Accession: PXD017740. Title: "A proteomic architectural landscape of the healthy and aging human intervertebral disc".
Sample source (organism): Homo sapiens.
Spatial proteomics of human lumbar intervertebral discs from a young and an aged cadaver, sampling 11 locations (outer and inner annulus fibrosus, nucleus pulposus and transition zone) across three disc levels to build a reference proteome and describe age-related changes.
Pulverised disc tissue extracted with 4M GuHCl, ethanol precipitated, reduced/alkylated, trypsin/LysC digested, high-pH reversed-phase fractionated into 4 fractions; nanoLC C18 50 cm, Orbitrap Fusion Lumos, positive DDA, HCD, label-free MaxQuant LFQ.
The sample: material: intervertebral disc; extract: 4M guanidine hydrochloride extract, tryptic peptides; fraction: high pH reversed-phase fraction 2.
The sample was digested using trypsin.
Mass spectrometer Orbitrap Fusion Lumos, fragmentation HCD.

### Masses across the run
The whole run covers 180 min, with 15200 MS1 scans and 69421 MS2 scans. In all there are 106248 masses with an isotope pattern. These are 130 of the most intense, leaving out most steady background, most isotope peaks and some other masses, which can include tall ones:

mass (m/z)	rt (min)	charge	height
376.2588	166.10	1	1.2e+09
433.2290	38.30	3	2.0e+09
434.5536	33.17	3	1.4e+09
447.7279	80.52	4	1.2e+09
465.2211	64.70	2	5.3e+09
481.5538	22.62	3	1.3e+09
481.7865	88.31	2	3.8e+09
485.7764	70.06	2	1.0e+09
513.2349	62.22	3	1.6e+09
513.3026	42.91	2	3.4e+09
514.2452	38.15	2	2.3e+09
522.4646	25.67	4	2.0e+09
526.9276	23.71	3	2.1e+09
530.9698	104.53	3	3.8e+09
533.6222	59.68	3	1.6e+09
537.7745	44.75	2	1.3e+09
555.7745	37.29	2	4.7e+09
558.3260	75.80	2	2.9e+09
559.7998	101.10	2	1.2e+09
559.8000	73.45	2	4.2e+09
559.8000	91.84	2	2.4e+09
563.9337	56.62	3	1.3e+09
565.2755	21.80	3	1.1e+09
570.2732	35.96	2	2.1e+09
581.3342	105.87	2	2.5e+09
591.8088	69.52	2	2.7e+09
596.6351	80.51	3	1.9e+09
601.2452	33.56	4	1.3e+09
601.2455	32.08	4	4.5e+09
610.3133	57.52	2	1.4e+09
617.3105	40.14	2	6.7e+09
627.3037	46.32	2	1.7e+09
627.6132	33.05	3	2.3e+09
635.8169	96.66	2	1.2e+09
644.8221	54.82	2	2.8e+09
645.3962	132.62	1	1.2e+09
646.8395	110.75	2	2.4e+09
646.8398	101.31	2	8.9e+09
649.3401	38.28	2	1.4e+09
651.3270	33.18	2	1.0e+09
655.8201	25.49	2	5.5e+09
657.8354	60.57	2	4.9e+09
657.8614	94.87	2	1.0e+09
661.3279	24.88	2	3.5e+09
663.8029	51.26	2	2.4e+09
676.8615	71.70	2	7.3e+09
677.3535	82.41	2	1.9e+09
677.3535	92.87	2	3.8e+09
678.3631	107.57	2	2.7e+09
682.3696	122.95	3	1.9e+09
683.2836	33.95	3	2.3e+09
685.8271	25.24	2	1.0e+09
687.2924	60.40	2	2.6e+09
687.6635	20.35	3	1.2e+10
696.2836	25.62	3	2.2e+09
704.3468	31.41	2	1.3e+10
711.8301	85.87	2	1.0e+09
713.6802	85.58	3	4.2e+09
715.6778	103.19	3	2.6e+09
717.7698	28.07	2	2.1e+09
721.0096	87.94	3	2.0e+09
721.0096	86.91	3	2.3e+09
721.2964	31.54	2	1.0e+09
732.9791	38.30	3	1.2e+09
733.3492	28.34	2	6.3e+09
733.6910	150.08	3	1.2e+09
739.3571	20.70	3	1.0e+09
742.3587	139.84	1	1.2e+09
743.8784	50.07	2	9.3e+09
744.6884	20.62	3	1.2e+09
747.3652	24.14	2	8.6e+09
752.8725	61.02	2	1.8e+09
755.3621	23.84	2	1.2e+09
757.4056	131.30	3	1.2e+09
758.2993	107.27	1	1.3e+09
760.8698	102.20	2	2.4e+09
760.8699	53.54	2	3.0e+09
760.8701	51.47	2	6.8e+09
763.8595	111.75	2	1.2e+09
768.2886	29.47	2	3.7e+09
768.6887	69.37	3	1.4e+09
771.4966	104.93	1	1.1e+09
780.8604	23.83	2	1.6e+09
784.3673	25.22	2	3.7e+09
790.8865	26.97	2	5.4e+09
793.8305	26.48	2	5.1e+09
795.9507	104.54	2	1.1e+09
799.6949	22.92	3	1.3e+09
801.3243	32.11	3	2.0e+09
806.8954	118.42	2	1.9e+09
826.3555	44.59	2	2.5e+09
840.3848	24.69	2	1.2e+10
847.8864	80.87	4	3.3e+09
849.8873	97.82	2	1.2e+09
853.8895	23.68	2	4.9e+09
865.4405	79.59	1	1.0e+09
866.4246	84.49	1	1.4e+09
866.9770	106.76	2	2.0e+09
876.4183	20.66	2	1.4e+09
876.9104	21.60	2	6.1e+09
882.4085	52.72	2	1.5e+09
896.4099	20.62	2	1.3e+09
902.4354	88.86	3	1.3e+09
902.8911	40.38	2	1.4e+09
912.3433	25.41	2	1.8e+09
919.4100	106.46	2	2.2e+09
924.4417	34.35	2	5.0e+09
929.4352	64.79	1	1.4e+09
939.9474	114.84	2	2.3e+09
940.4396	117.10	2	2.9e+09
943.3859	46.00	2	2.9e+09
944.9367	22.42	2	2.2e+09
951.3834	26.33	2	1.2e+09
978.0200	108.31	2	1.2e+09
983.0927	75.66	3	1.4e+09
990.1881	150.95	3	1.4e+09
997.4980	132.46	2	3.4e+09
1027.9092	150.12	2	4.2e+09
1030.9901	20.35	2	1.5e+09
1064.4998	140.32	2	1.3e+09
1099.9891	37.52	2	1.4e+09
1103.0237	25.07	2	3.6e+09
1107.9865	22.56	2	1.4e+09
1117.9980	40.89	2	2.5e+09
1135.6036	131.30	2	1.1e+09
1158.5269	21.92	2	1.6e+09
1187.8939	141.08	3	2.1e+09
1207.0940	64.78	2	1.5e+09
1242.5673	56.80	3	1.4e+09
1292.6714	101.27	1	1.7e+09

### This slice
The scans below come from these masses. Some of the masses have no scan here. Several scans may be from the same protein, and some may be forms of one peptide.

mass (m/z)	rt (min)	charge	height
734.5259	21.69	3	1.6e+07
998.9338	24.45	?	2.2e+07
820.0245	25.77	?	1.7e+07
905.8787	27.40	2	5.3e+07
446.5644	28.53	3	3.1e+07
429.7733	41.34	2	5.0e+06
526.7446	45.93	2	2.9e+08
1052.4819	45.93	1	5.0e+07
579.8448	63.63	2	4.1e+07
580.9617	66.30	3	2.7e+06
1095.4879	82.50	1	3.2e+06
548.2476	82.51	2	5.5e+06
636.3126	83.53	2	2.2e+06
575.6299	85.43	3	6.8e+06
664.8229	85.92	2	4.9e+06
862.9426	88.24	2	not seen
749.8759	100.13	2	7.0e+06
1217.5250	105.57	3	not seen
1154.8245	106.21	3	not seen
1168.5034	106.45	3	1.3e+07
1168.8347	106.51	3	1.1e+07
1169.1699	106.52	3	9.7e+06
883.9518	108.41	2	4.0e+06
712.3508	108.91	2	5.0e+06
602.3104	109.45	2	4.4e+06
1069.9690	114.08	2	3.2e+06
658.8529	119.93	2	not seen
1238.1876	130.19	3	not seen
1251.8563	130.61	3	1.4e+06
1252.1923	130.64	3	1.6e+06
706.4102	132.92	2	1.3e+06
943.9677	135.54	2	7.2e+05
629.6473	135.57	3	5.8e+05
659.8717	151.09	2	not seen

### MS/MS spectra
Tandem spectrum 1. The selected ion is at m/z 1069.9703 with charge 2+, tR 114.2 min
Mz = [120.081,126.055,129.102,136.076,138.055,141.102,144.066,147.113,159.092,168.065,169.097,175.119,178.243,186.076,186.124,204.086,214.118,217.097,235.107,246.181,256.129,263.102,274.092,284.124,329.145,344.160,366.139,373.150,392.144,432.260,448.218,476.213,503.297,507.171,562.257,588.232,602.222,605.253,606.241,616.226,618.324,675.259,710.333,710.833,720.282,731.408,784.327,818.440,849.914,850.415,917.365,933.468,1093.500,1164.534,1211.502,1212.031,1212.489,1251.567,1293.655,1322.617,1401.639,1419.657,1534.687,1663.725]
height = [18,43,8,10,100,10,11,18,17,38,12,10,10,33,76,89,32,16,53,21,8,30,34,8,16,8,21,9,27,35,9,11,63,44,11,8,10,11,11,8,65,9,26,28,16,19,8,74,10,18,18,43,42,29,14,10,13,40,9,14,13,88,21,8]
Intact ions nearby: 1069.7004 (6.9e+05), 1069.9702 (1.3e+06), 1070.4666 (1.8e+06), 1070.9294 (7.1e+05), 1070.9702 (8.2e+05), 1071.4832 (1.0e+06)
Top candidate: NVN(+0.98)FEDPASAC(+57.02)DSIN(+0.98)AWVK
Probability: 95%
Alternative assignments: nothing close
Identified fragments: 120.081 imm. F, 129.102 y1-H2O, 141.102 int(PA-CO), 147.113 y1, 159.092 imm. W, 169.097 int(PA), 186.124 a2, 214.118 b2, 235.107 int(N(+0.98)F-CO), 246.181 y2, 256.129 int(PAS), 263.102 int(N(+0.98)F), 284.124 int(DPA), 329.145 b3, 373.150 int(N(+0.98)AW), 392.144 int(N(+0.98)FE), 432.260 y3, 448.218 a4, 476.213 b4, 503.297 y4, 507.171 int(N(+0.98)FED), 588.232 b5-NH3, 602.222 int(PASAC(+57.02)D), 605.253 b5, 618.324 y5, 710.333 y13++, 710.833 y13++ isotope, 720.282 b6, 731.408 y6, 818.440 y7, 933.468 y8, 1093.500 y9, 1164.534 y10, 1251.567 y11, 1401.639 y13-H2O, 1419.657 y13, 1534.687 y14, 1663.725 y15

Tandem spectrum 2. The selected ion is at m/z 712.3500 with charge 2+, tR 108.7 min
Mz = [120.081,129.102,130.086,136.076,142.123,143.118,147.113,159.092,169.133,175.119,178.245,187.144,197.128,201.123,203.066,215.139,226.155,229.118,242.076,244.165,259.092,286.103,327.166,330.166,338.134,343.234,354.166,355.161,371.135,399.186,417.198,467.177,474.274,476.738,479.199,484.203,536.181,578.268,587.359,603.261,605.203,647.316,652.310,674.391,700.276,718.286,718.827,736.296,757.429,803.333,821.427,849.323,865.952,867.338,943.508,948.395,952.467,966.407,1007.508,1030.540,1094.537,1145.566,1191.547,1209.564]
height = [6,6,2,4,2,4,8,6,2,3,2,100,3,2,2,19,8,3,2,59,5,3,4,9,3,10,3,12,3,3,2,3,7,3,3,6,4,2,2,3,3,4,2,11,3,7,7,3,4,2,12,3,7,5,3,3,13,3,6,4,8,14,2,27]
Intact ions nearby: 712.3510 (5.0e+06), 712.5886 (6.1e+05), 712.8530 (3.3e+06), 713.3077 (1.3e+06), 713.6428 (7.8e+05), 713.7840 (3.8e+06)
Top candidate: TIDSWM(+15.99)SIMVPK
Probability: 99%
Alternative assignments: nothing close
Identified fragments: 129.102 y1-H2O, 130.086 y1-NH3, 147.113 y1, 159.092 imm. W, 187.144 a2, 197.128 b2-H2O, 201.123 int(SI), 203.066 int(DS), 215.139 b2, 226.155 y2-H2O, 229.118 int(ID), 244.165 y2, 330.166 b3, 343.234 y3, 399.186 b4-H2O, 417.198 b4, 474.274 y4, 479.199 int(M(+15.99)SIM), 536.181 int(DSWM(+15.99)), 587.359 y5, 674.391 y6, 757.429 y7-CH4SO, 821.427 y7, 943.508 y8-CH4SO, 1007.508 y8, 1030.540 y9-CH4SO, 1094.537 y9, 1145.566 y10-CH4SO, 1191.547 y10-H2O, 1209.564 y10

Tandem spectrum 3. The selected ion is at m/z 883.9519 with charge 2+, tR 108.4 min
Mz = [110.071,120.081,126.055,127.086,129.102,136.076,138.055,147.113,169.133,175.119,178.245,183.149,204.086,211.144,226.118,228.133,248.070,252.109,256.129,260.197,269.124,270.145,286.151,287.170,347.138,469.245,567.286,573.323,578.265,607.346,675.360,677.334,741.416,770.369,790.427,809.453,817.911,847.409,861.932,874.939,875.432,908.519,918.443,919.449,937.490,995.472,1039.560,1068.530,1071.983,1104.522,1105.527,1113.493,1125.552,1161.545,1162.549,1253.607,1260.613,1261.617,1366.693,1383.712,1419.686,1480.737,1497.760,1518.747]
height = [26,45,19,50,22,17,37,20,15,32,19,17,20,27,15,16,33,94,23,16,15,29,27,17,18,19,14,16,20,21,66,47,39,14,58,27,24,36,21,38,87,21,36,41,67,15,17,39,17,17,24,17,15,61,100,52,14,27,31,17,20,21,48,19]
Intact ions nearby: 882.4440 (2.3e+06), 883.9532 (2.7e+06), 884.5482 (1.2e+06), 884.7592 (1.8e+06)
Top candidate: HNPTGAVLFMGQINK(+43.01)P
Probability: 90%
Alternative assignments: nothing close
Identified fragments: 110.071 imm. H, 120.081 imm. F, 228.133 int(GAV), 252.109 b2, 256.129 int(PTG), 270.145 y2-NH3, 287.170 y2, 469.245 b9++, 578.265 b6, 677.334 b7, 790.427 b8, 817.911 b15-NH3++, 874.939 prec-H2O++, 875.432 prec-NH3++, 937.490 b9, 1068.530 b10, 1125.552 b11, 1253.607 b12, 1366.693 b13, 1480.737 b14

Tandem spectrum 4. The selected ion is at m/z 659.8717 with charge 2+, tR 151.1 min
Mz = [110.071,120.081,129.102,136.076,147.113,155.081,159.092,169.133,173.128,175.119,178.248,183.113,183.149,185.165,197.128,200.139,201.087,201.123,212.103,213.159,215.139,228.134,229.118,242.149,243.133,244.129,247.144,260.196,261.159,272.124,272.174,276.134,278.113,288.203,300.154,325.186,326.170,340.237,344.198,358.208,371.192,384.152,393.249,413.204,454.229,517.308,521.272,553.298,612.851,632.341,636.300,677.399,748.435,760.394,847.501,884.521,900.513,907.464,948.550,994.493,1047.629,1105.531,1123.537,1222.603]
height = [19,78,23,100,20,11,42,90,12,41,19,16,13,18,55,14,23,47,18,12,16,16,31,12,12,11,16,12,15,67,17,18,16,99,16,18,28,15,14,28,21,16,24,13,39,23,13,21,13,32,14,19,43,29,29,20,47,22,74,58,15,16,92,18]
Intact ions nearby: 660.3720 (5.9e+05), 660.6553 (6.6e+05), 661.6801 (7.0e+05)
Top candidate: (+43.01)-DIVTVANAVFVK
Probability: 75%
Alternative assignments: something else, 25%
Identified fragments: 120.081 imm. F, 129.102 y1-H2O, 147.113 y1, 244.129 a2, 272.124 b2, 371.192 b3, 393.249 y3, 454.229 b4-H2O, 553.298 b5-H2O, 677.399 y6, 748.435 y7, 847.501 y8, 948.550 y9

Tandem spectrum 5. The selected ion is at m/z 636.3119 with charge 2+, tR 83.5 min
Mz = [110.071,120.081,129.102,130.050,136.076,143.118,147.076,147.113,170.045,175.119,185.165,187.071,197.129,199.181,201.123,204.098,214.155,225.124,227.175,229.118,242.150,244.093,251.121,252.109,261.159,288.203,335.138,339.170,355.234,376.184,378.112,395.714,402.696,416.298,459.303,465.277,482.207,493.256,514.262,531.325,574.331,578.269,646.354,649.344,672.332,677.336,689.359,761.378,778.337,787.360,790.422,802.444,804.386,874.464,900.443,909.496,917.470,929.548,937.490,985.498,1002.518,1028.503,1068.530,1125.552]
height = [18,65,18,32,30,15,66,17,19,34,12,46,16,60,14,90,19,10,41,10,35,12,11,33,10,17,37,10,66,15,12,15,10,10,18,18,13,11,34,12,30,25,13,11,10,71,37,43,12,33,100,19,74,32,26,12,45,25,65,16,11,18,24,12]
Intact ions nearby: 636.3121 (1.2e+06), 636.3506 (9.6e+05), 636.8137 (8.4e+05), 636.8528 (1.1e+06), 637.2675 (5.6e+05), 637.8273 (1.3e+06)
Compared with scan 3, the neutral mass is about 495.28 Da lighter. Recurring here: that scan's b2, b6, b7, b8, b9, b10 and b11.
Top candidate: HNPTGAVLFMGQ
Probability: 99%
Alternative assignments: nothing close
Identified fragments: 110.071 imm. H, 120.081 imm. F, 130.050 y1-NH3, 147.076 y1, 187.071 y2-NH3, 204.098 y2, 252.109 b2, 261.159 int(LF), 335.138 y3, 339.170 b7++, 395.714 b8++, 482.207 y4, 578.269 b6, 649.344 a7, 677.336 b7, 790.422 b8, 909.496 a9, 937.490 b9, 1068.530 b10, 1125.552 b11

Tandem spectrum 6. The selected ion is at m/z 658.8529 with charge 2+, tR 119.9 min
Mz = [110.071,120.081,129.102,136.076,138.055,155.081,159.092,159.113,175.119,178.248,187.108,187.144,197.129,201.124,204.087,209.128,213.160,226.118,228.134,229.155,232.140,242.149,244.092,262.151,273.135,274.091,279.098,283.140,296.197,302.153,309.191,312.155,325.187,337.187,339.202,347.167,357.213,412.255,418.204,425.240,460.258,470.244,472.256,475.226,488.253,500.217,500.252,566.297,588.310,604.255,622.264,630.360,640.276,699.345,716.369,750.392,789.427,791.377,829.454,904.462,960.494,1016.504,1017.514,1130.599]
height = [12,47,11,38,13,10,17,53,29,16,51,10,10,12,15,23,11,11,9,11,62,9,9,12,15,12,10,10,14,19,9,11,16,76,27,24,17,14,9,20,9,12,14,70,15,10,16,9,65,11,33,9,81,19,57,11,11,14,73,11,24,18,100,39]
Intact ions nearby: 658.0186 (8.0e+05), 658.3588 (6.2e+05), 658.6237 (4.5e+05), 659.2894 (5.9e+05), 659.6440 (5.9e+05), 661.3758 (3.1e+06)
Top candidate: SVLGMLQLGADGR
Probability: 99%
Alternative assignments: nothing close
Identified fragments: 159.113 a2, 175.119 y1, 187.108 b2, 213.160 int(VL), 232.140 y2, 242.149 int(LQ), 244.092 int(GAD), 302.153 int(LGM), 339.202 b4-H2O, 347.167 y3, 357.213 b4, 412.255 int(LQLG), 418.204 y4, 460.258 a5, 470.244 b5-H2O, 475.226 y5, 488.253 b5, 500.252 y10-H2O++, 588.310 y6, 699.345 y7-NH3, 716.369 y7, 829.454 y8, 960.494 y9, 1017.514 y10, 1130.599 y11

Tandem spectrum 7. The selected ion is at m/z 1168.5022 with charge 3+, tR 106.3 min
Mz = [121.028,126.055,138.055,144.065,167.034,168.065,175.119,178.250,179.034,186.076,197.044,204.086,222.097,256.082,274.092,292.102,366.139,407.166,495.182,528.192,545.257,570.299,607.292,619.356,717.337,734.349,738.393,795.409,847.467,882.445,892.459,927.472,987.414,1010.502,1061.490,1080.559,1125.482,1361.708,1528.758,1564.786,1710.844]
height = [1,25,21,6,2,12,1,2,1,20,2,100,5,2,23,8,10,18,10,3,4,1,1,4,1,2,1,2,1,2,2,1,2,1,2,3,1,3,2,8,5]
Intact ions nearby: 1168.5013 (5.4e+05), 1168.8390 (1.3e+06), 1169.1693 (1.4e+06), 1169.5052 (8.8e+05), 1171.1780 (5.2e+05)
Top candidate: N(+2141.79)ASEIEVPFVTR
Probability: 90%
Alternative assignments: nothing close
Identified fragments: 138.055 oxonium HexNAc fragment, 144.065 oxonium HexNAc fragment, 168.065 oxonium HexNAc-2H2O, 175.119 y1, 186.076 oxonium HexNAc-H2O, 204.086 oxonium HexNAc, 274.092 oxonium NeuAc-H2O, 292.102 oxonium NeuAc, 366.139 oxonium HexHexNAc, 528.192 oxonium Hex2HexNAc, 619.356 y5, 847.467 y7, 1361.708 Y0, 1564.786 Y1, 1710.844 Y1+Fuc

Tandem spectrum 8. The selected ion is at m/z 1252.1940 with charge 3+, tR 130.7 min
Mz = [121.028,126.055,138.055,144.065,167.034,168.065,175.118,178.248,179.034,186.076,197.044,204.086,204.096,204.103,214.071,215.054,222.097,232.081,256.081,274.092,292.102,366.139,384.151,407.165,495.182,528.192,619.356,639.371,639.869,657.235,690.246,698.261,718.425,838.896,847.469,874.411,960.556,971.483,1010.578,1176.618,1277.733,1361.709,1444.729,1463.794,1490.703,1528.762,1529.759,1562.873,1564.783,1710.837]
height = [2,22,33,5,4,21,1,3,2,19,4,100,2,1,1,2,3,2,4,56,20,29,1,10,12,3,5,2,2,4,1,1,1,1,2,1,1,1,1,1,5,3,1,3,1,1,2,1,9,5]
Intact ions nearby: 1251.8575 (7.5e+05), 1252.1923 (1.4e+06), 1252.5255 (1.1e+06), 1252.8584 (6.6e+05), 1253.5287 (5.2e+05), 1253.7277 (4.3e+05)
Top candidate: N(+2391.86)ASEIEVPFVTR via the M+1 peak
Probability: 90%
Alternative assignments: nothing close
Identified fragments: 138.055 oxonium HexNAc fragment, 144.065 oxonium HexNAc fragment, 168.065 oxonium HexNAc-2H2O, 175.118 y1, 186.076 oxonium HexNAc-H2O, 204.086 oxonium HexNAc, 274.092 oxonium NeuAc-H2O, 292.102 oxonium NeuAc, 366.139 oxonium HexHexNAc, 384.151 b4-H2O, 528.192 oxonium Hex2HexNAc, 619.356 y5, 657.235 oxonium HexHexNAcNeuAc, 718.425 y6, 847.469 y7, 960.556 y8, 1176.618 y10, 1361.709 Y0, 1564.783 Y1, 1710.837 Y1+Fuc

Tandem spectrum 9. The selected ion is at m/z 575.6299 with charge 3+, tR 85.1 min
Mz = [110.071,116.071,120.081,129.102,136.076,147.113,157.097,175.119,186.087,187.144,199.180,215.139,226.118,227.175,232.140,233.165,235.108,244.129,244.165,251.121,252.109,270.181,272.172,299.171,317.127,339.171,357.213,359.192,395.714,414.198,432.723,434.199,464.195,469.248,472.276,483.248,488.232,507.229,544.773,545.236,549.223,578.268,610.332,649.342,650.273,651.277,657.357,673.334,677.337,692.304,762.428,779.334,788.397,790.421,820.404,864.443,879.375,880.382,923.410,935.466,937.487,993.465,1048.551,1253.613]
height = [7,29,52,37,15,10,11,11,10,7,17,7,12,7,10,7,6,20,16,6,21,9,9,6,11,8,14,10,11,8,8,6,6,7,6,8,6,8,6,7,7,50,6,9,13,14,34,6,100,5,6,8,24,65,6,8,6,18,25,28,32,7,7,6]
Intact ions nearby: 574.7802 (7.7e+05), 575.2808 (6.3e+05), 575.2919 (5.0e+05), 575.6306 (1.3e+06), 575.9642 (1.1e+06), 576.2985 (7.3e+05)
Compared with scan 3, the neutral mass is about 42.02 Da lighter. The peaks in common include that scan's b2, b6, b7, b8, b9, b9++ and b12.
Top candidate: HNPTGAVLFMGQIN(+0.98)KP
Probability: 99%
Alternative assignments: nothing close
Identified fragments: 110.071 imm. H, 116.071 y1, 120.081 imm. F, 186.087 int(GQ), 244.129 int(N(+0.98)K), 244.165 y2, 252.109 b2, 299.171 int(GQI), 317.127 int(MGQ), 339.171 b7++, 357.213 int(IN(+0.98)K), 359.192 y3, 395.714 b8++, 414.198 int(GQIN(+0.98)), 464.195 int(FMGQ), 469.248 b9++, 472.276 y4, 507.229 b5, 578.268 b6, 649.342 a7, 657.357 y6, 677.337 b7, 762.428 a8, 788.397 y7, 790.421 b8, 935.466 y8, 937.487 b9, 1048.551 y9, 1253.613 b12

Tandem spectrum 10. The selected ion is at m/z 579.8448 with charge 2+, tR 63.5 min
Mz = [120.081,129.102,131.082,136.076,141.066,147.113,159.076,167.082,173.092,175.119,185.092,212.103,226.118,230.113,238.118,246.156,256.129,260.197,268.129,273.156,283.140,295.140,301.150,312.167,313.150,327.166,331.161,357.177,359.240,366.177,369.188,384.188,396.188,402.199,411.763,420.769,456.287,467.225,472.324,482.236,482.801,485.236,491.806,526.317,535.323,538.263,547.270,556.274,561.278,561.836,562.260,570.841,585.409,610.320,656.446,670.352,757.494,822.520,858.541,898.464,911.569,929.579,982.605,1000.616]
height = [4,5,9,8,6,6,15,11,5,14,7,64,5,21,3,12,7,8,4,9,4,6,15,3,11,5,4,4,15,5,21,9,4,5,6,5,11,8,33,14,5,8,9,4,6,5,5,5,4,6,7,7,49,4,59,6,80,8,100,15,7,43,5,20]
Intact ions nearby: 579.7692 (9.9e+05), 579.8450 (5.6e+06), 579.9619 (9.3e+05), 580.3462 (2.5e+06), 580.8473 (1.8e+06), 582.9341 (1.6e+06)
Top candidate: ASAATTAILIAR
Probability: 99%
Alternative assignments: nothing close
Identified fragments: 131.082 a2, 141.066 b2-H2O, 159.076 b2, 173.092 int(AT), 175.119 y1, 212.103 b3-H2O, 230.113 b3, 246.156 y2, 273.156 a4, 283.140 b4-H2O, 301.150 b4, 331.161 int(SAAT), 359.240 y3, 384.188 b5-H2O, 402.199 b5, 420.769 y8-H2O++, 456.287 y9-H2O++, 472.324 y4, 485.236 b6-H2O, 491.806 y10-H2O++, 535.323 y11-H2O++, 556.274 b7-H2O, 570.841 prec-H2O++, 585.409 y5, 656.446 y6, 757.494 y7, 858.541 y8, 911.569 y9-H2O, 929.579 y9, 982.605 y10-H2O, 1000.616 y10

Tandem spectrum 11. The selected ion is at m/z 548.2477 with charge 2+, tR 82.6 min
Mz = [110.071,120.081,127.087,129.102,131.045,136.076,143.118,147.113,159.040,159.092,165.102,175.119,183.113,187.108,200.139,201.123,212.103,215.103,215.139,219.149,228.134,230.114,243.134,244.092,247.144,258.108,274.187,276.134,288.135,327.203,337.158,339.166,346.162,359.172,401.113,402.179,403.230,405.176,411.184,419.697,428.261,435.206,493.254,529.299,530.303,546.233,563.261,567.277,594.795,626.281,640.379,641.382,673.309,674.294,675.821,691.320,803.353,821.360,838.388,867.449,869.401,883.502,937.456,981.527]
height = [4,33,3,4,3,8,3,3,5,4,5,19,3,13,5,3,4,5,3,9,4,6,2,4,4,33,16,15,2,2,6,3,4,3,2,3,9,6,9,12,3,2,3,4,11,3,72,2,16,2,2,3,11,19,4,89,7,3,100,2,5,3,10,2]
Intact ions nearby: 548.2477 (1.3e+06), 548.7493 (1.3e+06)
Top candidate: (+43.01)-DVFQC(+57.02)EVR
Probability: 90%
Alternative assignments: nothing close
Identified fragments: 120.081 imm. F, 131.045 a1, 159.040 b1, 175.119 y1, 219.149 int(VF-CO), 230.114 a2, 247.144 int(VF), 258.108 b2, 274.187 y2, 276.134 int(FQ), 337.158 y5-H2O++, 346.162 y5++, 403.230 y3, 405.176 b3, 411.184 y6-NH3++, 419.697 y6++, 546.233 y4-NH3, 563.261 y4, 673.309 y5-H2O, 674.294 y5-NH3, 691.320 y5, 821.360 y6-NH3, 838.388 y6, 937.456 y7

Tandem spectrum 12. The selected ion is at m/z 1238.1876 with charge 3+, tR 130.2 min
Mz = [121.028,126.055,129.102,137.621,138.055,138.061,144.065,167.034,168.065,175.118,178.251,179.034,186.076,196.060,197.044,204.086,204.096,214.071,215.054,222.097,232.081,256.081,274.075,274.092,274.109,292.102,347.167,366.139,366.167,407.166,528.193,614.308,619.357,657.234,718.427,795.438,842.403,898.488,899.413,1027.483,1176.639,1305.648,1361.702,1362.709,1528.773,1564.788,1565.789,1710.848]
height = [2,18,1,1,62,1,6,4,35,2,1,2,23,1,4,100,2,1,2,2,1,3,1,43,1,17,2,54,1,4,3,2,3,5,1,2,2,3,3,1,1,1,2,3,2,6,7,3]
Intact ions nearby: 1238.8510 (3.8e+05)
Top candidate: N(+2350.83)ASEIEVPFVTR
Probability: 90%
Alternative assignments: nothing close
Identified fragments: 138.055 oxonium HexNAc fragment, 144.065 oxonium HexNAc fragment, 168.065 oxonium HexNAc-2H2O, 175.118 y1, 186.076 oxonium HexNAc-H2O, 204.086 oxonium HexNAc, 274.092 oxonium NeuAc-H2O, 292.102 oxonium NeuAc, 366.139 oxonium HexHexNAc, 528.193 oxonium Hex2HexNAc, 619.357 y5, 657.234 oxonium HexHexNAcNeuAc, 718.427 y6, 1176.639 y10, 1361.702 Y0, 1362.709 Y0 isotope, 1564.788 Y1, 1565.789 Y1 isotope, 1710.848 Y1+Fuc

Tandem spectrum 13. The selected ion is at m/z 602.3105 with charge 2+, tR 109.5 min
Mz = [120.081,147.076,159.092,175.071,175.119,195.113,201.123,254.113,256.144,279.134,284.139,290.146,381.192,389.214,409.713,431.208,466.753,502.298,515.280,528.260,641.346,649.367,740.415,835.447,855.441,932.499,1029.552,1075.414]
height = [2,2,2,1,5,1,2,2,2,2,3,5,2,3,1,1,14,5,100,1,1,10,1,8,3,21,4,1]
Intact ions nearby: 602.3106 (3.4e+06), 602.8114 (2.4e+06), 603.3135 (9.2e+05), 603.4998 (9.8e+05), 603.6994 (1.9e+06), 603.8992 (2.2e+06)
Top candidate: SSPPWFIVDR
Probability: 99%
Alternative assignments: nothing close
Identified fragments: 120.081 imm. F, 147.076 a2, 159.092 imm. W, 175.071 b2, 175.119 y1, 195.113 int(PP), 254.113 b3-H2O, 256.144 int(PW-CO), 284.139 int(PW), 290.146 y2, 381.192 int(PPW), 389.214 y3, 409.713 y6-NH3++, 431.208 int(PWF), 466.753 y7++, 502.298 y4, 515.280 y8++, 528.260 int(PPWF), 641.346 int(PPWFI), 649.367 y5, 740.415 int(PPWFIV), 835.447 y6, 932.499 y7, 1029.552 y8

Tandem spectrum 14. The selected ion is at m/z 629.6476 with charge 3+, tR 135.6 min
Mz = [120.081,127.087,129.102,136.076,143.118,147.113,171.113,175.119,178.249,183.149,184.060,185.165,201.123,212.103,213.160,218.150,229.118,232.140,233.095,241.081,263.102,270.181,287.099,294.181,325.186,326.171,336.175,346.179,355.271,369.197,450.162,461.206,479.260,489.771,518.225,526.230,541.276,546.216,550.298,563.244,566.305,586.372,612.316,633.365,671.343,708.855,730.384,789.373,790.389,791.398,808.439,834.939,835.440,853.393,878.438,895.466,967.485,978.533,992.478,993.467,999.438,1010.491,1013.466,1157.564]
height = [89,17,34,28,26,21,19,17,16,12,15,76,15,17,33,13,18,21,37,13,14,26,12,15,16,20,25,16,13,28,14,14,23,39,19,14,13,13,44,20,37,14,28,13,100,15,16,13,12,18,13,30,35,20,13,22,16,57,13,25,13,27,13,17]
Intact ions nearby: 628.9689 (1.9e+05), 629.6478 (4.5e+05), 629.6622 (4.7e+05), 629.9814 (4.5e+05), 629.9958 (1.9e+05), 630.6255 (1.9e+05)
Top candidate: VLGITDMFDSSK(+43.01)ANFAK
Probability: 90%
Alternative assignments: nothing close
Identified fragments: 120.081 imm. F, 129.102 y1-H2O, 147.113 y1, 185.165 a2, 201.123 y2-NH3, 213.160 b2, 218.150 y2, 270.181 b3, 461.206 int(ITDM), 479.260 y4, 550.298 y5, 730.384 b7, 791.398 y7-NH3, 808.439 y7, 878.438 y8-NH3, 895.466 y8, 992.478 b9, 993.467 y9-NH3, 1010.491 y9, 1157.564 y10

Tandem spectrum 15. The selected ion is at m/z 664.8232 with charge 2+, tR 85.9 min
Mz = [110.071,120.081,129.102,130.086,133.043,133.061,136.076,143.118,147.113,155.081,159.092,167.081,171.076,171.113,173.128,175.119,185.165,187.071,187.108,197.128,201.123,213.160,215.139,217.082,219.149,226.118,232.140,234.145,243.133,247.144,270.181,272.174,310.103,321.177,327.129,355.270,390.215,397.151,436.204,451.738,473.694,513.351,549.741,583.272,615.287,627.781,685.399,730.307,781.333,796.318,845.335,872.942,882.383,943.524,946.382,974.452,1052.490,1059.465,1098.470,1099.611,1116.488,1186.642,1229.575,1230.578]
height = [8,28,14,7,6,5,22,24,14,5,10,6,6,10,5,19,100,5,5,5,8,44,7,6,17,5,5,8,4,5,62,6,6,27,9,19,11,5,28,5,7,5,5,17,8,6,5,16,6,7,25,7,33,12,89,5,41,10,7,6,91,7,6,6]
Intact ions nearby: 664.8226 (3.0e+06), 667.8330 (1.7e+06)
Against scan 14, the neutral mass is about 558.29 Da lighter. The peaks in common include scan 14's b2, b3 and y1.
Top candidate: VLGITDM(+15.99)FDSSK
Probability: 99%
Alternative assignments: nothing close
Identified fragments: 120.081 imm. F, 129.102 y1-H2O, 130.086 y1-NH3, 143.118 int(LG-CO), 147.113 y1, 171.113 int(LG), 185.165 a2, 197.128 int(IT-H2O), 213.160 b2, 215.139 int(IT), 217.082 int(TD), 234.145 y2, 270.181 b3, 321.177 y3, 436.204 y4, 473.694 y8++, 549.741 y10-H2O++, 583.272 y5, 615.287 y11++, 730.307 y6, 781.333 y7-CH4SO, 845.335 y7, 882.383 y8-CH4SO, 946.382 y8, 1052.490 y10-CH4SO, 1059.465 y9, 1098.470 y10-H2O, 1116.488 y10, 1229.575 y11, 1230.578 y11 isotope

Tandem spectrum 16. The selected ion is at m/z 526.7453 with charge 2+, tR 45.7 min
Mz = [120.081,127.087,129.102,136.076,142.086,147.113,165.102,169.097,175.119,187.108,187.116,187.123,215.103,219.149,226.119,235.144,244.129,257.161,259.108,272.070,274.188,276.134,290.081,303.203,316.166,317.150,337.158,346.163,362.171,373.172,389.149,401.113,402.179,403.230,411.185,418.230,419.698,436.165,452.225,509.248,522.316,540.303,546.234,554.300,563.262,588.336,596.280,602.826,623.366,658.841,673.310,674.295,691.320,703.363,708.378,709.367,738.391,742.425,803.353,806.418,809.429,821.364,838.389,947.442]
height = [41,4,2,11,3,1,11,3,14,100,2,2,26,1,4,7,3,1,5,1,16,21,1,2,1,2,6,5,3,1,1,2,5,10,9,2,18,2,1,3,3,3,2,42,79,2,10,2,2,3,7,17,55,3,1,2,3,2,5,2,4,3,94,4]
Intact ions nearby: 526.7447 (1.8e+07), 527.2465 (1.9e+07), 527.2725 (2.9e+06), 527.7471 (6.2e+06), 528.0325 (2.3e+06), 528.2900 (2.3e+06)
Relative to scan 11, this peptide measures about 43.00 Da lighter. Shared peaks include that scan's y1, y2, y3, y4, y5, y5++, y6 and y6++. Moved by the same mass: that scan's b2 to 215.103, b3 to 362.171.
Top candidate: DVFQC(+57.02)EVR
Probability: 99%
Alternative assignments: nothing close
Identified fragments: 120.081 imm. F, 175.119 y1, 187.108 a2, 215.103 b2, 257.161 y2-NH3, 272.070 int(C(+57.02)E-H2O), 274.188 y2, 276.134 int(FQ), 290.081 int(C(+57.02)E), 337.158 y5-H2O++, 346.163 y5++, 362.171 b3, 389.149 int(C(+57.02)EV), 403.230 y3, 411.185 y6-NH3++, 419.698 y6++, 436.165 int(FQC(+57.02)), 546.234 y4-NH3, 563.262 y4, 673.310 y5-H2O, 674.295 y5-NH3, 691.320 y5, 821.364 y6-NH3, 838.389 y6

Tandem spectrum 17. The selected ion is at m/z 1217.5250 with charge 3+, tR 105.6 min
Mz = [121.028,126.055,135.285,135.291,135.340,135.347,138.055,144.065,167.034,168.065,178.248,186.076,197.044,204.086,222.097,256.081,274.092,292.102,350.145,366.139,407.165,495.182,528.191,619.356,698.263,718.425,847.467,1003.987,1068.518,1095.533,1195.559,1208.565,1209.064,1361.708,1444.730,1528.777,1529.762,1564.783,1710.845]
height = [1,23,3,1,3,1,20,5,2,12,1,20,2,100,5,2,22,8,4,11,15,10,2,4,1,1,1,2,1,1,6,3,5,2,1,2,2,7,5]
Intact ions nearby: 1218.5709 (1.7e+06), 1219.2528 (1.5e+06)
Top candidate: NASEIEVPFVTR with an N-glycan of about 2288 Da, composition not settled, taking the precursor as the M+1 isotope peak
Probability: 90%
Alternative assignments: nothing close
Identified fragments: 138.055 oxonium HexNAc fragment, 144.065 oxonium HexNAc fragment, 168.065 oxonium HexNAc-2H2O, 186.076 oxonium HexNAc-H2O, 204.086 oxonium HexNAc, 274.092 oxonium NeuAc-H2O, 292.102 oxonium NeuAc, 366.139 oxonium HexHexNAc, 528.191 oxonium Hex2HexNAc, 619.356 y5, 718.425 y6, 847.467 y7, 1068.518 b10-H2O, 1361.708 Y0, 1564.783 Y1, 1710.845 Y1+Fuc

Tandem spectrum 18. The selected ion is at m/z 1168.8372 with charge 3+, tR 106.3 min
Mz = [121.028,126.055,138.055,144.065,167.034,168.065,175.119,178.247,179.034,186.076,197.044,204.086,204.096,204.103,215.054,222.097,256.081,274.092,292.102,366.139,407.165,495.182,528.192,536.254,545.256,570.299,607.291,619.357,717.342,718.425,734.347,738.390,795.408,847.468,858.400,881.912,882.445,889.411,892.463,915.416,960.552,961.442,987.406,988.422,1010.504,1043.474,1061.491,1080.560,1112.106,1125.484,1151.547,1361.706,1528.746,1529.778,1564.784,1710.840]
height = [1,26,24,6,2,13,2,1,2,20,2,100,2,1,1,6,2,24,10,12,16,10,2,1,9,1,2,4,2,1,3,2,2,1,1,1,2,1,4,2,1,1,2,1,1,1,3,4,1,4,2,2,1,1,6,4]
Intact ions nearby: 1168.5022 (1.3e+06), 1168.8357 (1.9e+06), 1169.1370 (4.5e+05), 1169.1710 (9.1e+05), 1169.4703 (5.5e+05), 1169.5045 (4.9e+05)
Top candidate: N(+2141.79)ASEIEVPFVTR via the M+1 peak
Probability: 90%
Alternative assignments: nothing close
Identified fragments: 138.055 oxonium HexNAc fragment, 144.065 oxonium HexNAc fragment, 168.065 oxonium HexNAc-2H2O, 175.119 y1, 186.076 oxonium HexNAc-H2O, 204.086 oxonium HexNAc, 274.092 oxonium NeuAc-H2O, 292.102 oxonium NeuAc, 366.139 oxonium HexHexNAc, 528.192 oxonium Hex2HexNAc, 619.357 y5, 718.425 y6, 847.468 y7, 960.552 y8, 1361.706 Y0, 1564.784 Y1, 1710.840 Y1+Fuc

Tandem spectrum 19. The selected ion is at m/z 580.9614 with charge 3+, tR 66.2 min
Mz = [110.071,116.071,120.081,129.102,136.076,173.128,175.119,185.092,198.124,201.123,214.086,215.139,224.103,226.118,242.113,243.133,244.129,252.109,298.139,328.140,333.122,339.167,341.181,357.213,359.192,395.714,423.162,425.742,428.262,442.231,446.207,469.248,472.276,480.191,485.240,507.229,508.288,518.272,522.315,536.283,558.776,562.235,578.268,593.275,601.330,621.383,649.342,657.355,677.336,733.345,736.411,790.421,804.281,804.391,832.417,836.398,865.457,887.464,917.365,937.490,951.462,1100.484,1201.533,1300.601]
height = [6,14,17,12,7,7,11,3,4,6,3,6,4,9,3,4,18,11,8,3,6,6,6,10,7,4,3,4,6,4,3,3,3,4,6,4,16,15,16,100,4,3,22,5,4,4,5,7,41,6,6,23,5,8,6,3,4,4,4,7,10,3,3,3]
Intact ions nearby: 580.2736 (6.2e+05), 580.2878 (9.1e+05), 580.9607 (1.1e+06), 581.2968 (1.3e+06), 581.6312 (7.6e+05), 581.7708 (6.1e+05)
Compared with scan 9, this peptide measures about 15.99 Da heavier. Shared peaks include scan 9's b8, b8++, b9, b9++, y1, y3, y4 and y6. Shifted by that mass: that scan's y7 to 804.391, y8 to 951.462.
Top candidate: HNPTGAVLFM(+15.99)GQIN(+0.98)KP
Probability: 98%
Alternative assignments: nothing close
Identified fragments: 110.071 imm. H, 116.071 y1, 120.081 imm. F, 252.109 b2, 333.122 int(M(+15.99)GQ), 341.181 y3-H2O, 357.213 int(IN(+0.98)K), 359.192 y3, 395.714 b8++, 446.207 int(M(+15.99)GQI), 469.248 b9++, 472.276 y4, 480.191 int(FM(+15.99)GQ), 507.229 b5, 578.268 b6, 649.342 a7, 657.355 y6, 677.336 b7, 790.421 b8, 804.391 y7, 887.464 y8-CH4SO, 937.490 b9, 951.462 y8

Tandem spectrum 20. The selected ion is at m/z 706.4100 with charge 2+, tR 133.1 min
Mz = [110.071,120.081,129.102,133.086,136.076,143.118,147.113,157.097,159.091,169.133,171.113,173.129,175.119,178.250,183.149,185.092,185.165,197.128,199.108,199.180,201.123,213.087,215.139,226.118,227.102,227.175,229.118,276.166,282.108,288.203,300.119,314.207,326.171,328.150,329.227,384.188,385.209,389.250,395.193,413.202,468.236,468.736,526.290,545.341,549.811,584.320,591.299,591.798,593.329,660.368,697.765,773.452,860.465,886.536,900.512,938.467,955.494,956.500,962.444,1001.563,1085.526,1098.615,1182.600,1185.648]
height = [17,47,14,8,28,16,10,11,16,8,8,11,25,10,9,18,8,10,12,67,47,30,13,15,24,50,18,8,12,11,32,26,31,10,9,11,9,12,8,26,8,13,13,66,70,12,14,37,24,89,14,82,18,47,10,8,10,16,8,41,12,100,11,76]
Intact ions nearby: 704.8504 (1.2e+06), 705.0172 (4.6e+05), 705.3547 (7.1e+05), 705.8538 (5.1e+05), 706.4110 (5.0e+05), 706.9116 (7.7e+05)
Top candidate: LLSPDLIDGVLTR
Probability: 99%
Alternative assignments: nothing close
Identified fragments: 129.102 int(GV-CO), 157.097 int(GV), 173.129 int(LS-CO), 175.119 y1, 185.092 int(SP), 197.128 int(LT-H2O), 199.180 a2, 201.123 int(LS), 213.087 int(PD), 215.139 int(LT), 227.175 b2, 229.118 int(DL), 276.166 y2, 282.108 int(SPD-H2O), 300.119 int(SPD), 314.207 b3, 326.171 int(PDL), 385.209 int(IDGV), 389.250 y3, 413.202 int(LSPD), 526.290 b5, 545.341 y5, 549.811 y10++, 584.320 y11-H2O++, 593.329 y11++, 660.368 y6, 773.452 y7, 886.536 y8, 1001.563 y9, 1098.615 y10, 1185.648 y11

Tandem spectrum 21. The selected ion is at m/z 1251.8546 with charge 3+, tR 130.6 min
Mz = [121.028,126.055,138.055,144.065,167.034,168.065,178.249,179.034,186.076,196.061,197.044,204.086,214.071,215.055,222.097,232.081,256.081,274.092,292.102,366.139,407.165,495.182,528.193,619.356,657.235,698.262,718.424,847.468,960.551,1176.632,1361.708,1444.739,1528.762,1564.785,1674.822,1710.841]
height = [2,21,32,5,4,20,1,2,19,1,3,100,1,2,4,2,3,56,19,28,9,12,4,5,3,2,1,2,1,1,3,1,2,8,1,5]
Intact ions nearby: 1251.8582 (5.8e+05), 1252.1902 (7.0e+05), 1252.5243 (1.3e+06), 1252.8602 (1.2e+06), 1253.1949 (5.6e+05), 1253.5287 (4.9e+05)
Top candidate: N(+2391.86)ASEIEVPFVTR
Probability: 90%
Alternative assignments: nothing close
Identified fragments: 138.055 oxonium HexNAc fragment, 144.065 oxonium HexNAc fragment, 168.065 oxonium HexNAc-2H2O, 186.076 oxonium HexNAc-H2O, 204.086 oxonium HexNAc, 274.092 oxonium NeuAc-H2O, 292.102 oxonium NeuAc, 366.139 oxonium HexHexNAc, 528.193 oxonium Hex2HexNAc, 619.356 y5, 657.235 oxonium HexHexNAcNeuAc, 718.424 y6, 847.468 y7, 960.551 y8, 1176.632 y10, 1361.708 Y0, 1564.785 Y1, 1710.841 Y1+Fuc

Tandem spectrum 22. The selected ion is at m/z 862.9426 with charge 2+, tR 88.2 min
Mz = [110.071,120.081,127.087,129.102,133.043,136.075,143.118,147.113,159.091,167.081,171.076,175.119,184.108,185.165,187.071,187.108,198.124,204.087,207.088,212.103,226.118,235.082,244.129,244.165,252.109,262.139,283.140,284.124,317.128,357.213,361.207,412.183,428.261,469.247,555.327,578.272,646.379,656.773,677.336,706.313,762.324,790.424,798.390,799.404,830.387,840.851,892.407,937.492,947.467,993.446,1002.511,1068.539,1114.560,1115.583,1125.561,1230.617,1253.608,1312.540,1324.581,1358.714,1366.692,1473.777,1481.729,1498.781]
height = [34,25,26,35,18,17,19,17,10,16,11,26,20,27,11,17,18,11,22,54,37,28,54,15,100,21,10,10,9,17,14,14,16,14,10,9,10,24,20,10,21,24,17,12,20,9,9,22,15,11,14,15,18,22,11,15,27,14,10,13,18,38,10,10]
Same neutral mass as scan 9, at another charge, but 3 min later. The peaks in common include that scan's b2, b6, b7, b8, b9, b9++, b12 and y2.
Top candidate: HNPTGAVLFMGQIN(+0.98)KP
Probability: 98%
Alternative assignments: nothing close
Identified fragments: 110.071 imm. H, 120.081 imm. F, 235.082 b2-NH3, 244.165 y2, 252.109 b2, 317.128 int(MGQ), 357.213 int(IN(+0.98)K), 469.247 b9++, 578.272 b6, 677.336 b7, 790.424 b8, 937.492 b9, 1068.539 b10, 1125.561 b11, 1253.608 b12, 1358.714 y13-H2O, 1366.692 b13, 1473.777 y14, 1481.729 b14

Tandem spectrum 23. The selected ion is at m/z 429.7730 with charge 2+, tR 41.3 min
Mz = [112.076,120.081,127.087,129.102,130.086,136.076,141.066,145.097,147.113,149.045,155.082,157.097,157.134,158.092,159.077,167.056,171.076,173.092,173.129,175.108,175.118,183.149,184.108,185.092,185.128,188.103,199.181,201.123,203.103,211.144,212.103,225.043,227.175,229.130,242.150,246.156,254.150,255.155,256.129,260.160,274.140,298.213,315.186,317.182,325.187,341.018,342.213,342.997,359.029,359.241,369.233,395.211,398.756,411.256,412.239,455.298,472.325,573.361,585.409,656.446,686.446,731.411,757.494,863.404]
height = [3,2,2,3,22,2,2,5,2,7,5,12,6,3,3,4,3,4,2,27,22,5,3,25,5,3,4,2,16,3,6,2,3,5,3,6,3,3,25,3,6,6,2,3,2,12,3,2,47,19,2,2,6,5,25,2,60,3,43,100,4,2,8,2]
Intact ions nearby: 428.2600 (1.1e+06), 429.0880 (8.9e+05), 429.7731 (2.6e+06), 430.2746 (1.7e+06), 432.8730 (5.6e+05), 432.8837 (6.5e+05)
Against scan 10, the neutral mass is about 300.14 Da lighter. Recurring here: that scan's y1, y2, y3, y4, y5, y6 and y7.
Top candidate: TTAILIAR
Probability: 99%
Alternative assignments: nothing close
Identified fragments: 145.097 int(TA-CO), 155.082 int(TA-H2O), 157.134 int(AI-CO), 158.092 y1-NH3, 173.092 int(TA), 175.108 a2, 175.118 y1, 185.092 b2-H2O, 185.128 int(AI), 199.181 int(IL-CO), 203.103 b2, 227.175 int(IL), 229.130 y2-NH3, 246.156 y2, 256.129 b3-H2O, 274.140 b3, 298.213 int(AIL), 342.213 y3-NH3, 359.241 y3, 455.298 y4-NH3, 472.325 y4, 585.409 y5, 656.446 y6, 757.494 y7

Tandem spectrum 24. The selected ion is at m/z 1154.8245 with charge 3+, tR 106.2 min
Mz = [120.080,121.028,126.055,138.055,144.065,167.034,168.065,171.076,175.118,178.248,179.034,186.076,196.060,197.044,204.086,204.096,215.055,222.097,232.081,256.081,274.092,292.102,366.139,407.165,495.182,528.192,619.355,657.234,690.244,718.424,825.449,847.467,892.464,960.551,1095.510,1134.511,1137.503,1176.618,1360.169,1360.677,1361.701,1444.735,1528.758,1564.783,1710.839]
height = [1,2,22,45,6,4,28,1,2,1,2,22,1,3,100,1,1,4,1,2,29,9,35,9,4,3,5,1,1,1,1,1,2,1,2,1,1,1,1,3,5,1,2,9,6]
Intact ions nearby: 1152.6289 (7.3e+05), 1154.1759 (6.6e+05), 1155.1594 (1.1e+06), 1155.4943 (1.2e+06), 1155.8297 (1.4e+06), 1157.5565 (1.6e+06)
Top candidate: N(+2100.76)ASEIEVPFVTR
Probability: 90%
Alternative assignments: nothing close
Identified fragments: 120.080 imm. F, 138.055 oxonium HexNAc fragment, 144.065 oxonium HexNAc fragment, 168.065 oxonium HexNAc-2H2O, 175.118 y1, 186.076 oxonium HexNAc-H2O, 204.086 oxonium HexNAc, 274.092 oxonium NeuAc-H2O, 292.102 oxonium NeuAc, 366.139 oxonium HexHexNAc, 528.192 oxonium Hex2HexNAc, 619.355 y5, 657.234 oxonium HexHexNAcNeuAc, 718.424 y6, 847.467 y7, 960.551 y8, 1176.618 y10, 1361.701 Y0, 1564.783 Y1, 1710.839 Y1+Fuc

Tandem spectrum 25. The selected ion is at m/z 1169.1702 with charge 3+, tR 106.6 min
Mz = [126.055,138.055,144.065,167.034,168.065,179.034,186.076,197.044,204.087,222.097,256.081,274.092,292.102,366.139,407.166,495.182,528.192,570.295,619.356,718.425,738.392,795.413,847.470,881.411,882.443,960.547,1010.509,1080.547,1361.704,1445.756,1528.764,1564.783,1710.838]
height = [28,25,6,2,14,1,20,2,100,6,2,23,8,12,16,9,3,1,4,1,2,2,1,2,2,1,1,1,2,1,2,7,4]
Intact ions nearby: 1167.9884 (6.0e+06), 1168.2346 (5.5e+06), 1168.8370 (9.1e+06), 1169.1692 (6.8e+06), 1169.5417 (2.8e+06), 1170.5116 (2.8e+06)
Top candidate: N(+2141.79)ASEIEVPFVTR via the M+2 peak
Probability: 90%
Alternative assignments: nothing close
Identified fragments: 138.055 oxonium HexNAc fragment, 144.065 oxonium HexNAc fragment, 168.065 oxonium HexNAc-2H2O, 186.076 oxonium HexNAc-H2O, 204.087 oxonium HexNAc, 274.092 oxonium NeuAc-H2O, 292.102 oxonium NeuAc, 366.139 oxonium HexHexNAc, 528.192 oxonium Hex2HexNAc, 619.356 y5, 718.425 y6, 847.470 y7, 960.547 y8, 1361.704 Y0, 1564.783 Y1, 1710.838 Y1+Fuc

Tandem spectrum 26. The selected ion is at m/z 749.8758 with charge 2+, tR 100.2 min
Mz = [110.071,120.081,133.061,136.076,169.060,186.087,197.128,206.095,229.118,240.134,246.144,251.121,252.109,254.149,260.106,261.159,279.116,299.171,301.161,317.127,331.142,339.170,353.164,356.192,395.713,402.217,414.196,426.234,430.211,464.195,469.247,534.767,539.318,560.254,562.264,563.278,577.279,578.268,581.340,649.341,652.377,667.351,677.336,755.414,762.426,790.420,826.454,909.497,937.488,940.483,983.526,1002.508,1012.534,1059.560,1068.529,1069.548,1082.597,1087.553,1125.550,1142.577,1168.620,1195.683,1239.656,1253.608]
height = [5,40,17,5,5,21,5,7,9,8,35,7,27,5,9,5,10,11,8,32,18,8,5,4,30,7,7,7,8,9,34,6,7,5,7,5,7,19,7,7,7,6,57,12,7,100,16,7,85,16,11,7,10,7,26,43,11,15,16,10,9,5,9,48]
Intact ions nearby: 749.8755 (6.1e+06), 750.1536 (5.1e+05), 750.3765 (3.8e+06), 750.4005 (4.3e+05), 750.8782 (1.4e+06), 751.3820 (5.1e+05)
Relative to scan 5, this peptide measures about 227.13 Da heavier. Recurring here: that scan's b6, b7, b7++, b8, b8++, b9, b10 and b11. Shifted by that mass: scan 5's y3 to 562.264 (y5 here).
Top candidate: HNPTGAVLFMGQIN
Probability: 99%
Alternative assignments: nothing close
Identified fragments: 110.071 imm. H, 120.081 imm. F, 133.061 y1, 186.087 int(GQ), 229.118 y2-NH3, 246.144 y2, 251.121 int(FM-CO), 252.109 b2, 261.159 int(LF), 279.116 int(FM), 299.171 int(GQI), 317.127 int(MGQ), 339.170 b7++, 356.192 y3-H2O, 395.713 b8++, 414.196 y4-NH3, 426.234 int(PTGAV), 430.211 int(MGQI), 464.195 int(FMGQ), 469.247 b9++, 534.767 b10++, 539.318 int(PTGAVL), 560.254 b6-H2O, 562.264 y5, 563.278 b11++, 578.268 b6, 649.341 a7, 677.336 b7, 762.426 a8, 790.420 b8, 909.497 a9, 937.488 b9, 1068.529 b10, 1125.550 b11, 1253.608 b12

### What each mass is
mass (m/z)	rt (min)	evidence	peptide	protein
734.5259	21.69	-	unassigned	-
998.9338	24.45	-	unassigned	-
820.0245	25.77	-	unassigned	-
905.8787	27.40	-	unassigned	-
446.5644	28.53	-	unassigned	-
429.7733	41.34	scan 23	TTAILIAR	SERPINE2
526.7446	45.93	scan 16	DVFQC(+57.02)EVR	SERPINE2
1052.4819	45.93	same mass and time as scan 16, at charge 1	DVFQC(+57.02)EVR	SERPINE2
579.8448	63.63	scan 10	ASAATTAILIAR	SERPINE2
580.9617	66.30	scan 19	HNPTGAVLFM(+15.99)GQIN(+0.98)KP	SERPINE2
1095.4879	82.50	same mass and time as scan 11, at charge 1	(+43.01)-DVFQC(+57.02)EVR	SERPINE2
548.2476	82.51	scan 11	(+43.01)-DVFQC(+57.02)EVR	SERPINE2
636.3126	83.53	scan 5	HNPTGAVLFMGQ	SERPINE2
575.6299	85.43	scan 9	HNPTGAVLFMGQIN(+0.98)KP	SERPINE2
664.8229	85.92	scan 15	VLGITDM(+15.99)FDSSK	SERPINE2
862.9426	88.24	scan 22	HNPTGAVLFMGQIN(+0.98)KP	SERPINE2
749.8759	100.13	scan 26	HNPTGAVLFMGQIN	SERPINE2
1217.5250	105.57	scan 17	NASEIEVPFVTR carrying about 2288 Da of N-glycan of unsettled composition, taking the precursor as the M+1 isotope peak	SERPINE2
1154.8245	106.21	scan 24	N(+2100.76)ASEIEVPFVTR	SERPINE2
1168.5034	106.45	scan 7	N(+2141.79)ASEIEVPFVTR	SERPINE2
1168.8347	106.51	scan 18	N(+2141.79)ASEIEVPFVTR via the M+1 peak	SERPINE2
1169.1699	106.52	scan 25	N(+2141.79)ASEIEVPFVTR via the M+2 peak	SERPINE2
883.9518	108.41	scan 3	HNPTGAVLFMGQINK(+43.01)P	SERPINE2
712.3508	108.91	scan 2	TIDSWM(+15.99)SIMVPK	SERPINE2
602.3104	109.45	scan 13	SSPPWFIVDR	SERPINE2
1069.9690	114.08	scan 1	NVN(+0.98)FEDPASAC(+57.02)DSIN(+0.98)AWVK	SERPINE2
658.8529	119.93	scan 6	SVLGMLQLGADGR	SERPINE2
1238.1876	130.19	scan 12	N(+2350.83)ASEIEVPFVTR	SERPINE2
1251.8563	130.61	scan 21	N(+2391.86)ASEIEVPFVTR	SERPINE2
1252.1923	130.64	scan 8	N(+2391.86)ASEIEVPFVTR via the M+1 peak	SERPINE2
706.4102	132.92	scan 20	LLSPDLIDGVLTR	SERPINE2
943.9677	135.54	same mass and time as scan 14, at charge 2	VLGITDMFDSSK(+43.01)ANFAK	SERPINE2
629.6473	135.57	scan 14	VLGITDMFDSSK(+43.01)ANFAK	SERPINE2
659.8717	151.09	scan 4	(+43.01)-DIVTVANAVFVK (uncertain)	SERPINE2, if the peptide is right

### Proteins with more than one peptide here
- Scans 1, 2, 3, 5, 6, 7, 8, 9, 10, 11, 12, 13, 14, 15, 16, 17, 18, 19, 20, 21, 22, 23, 24, 25 and 26: 14 peptides of Glia-derived nexin (SERPINE2, P07093). These scans cover residues 60-72, 118-129, 132-158, 168-180, 276-287, 310-326, 354-375 and 383-398 of its 398 residues. Scan 4 may belong here too.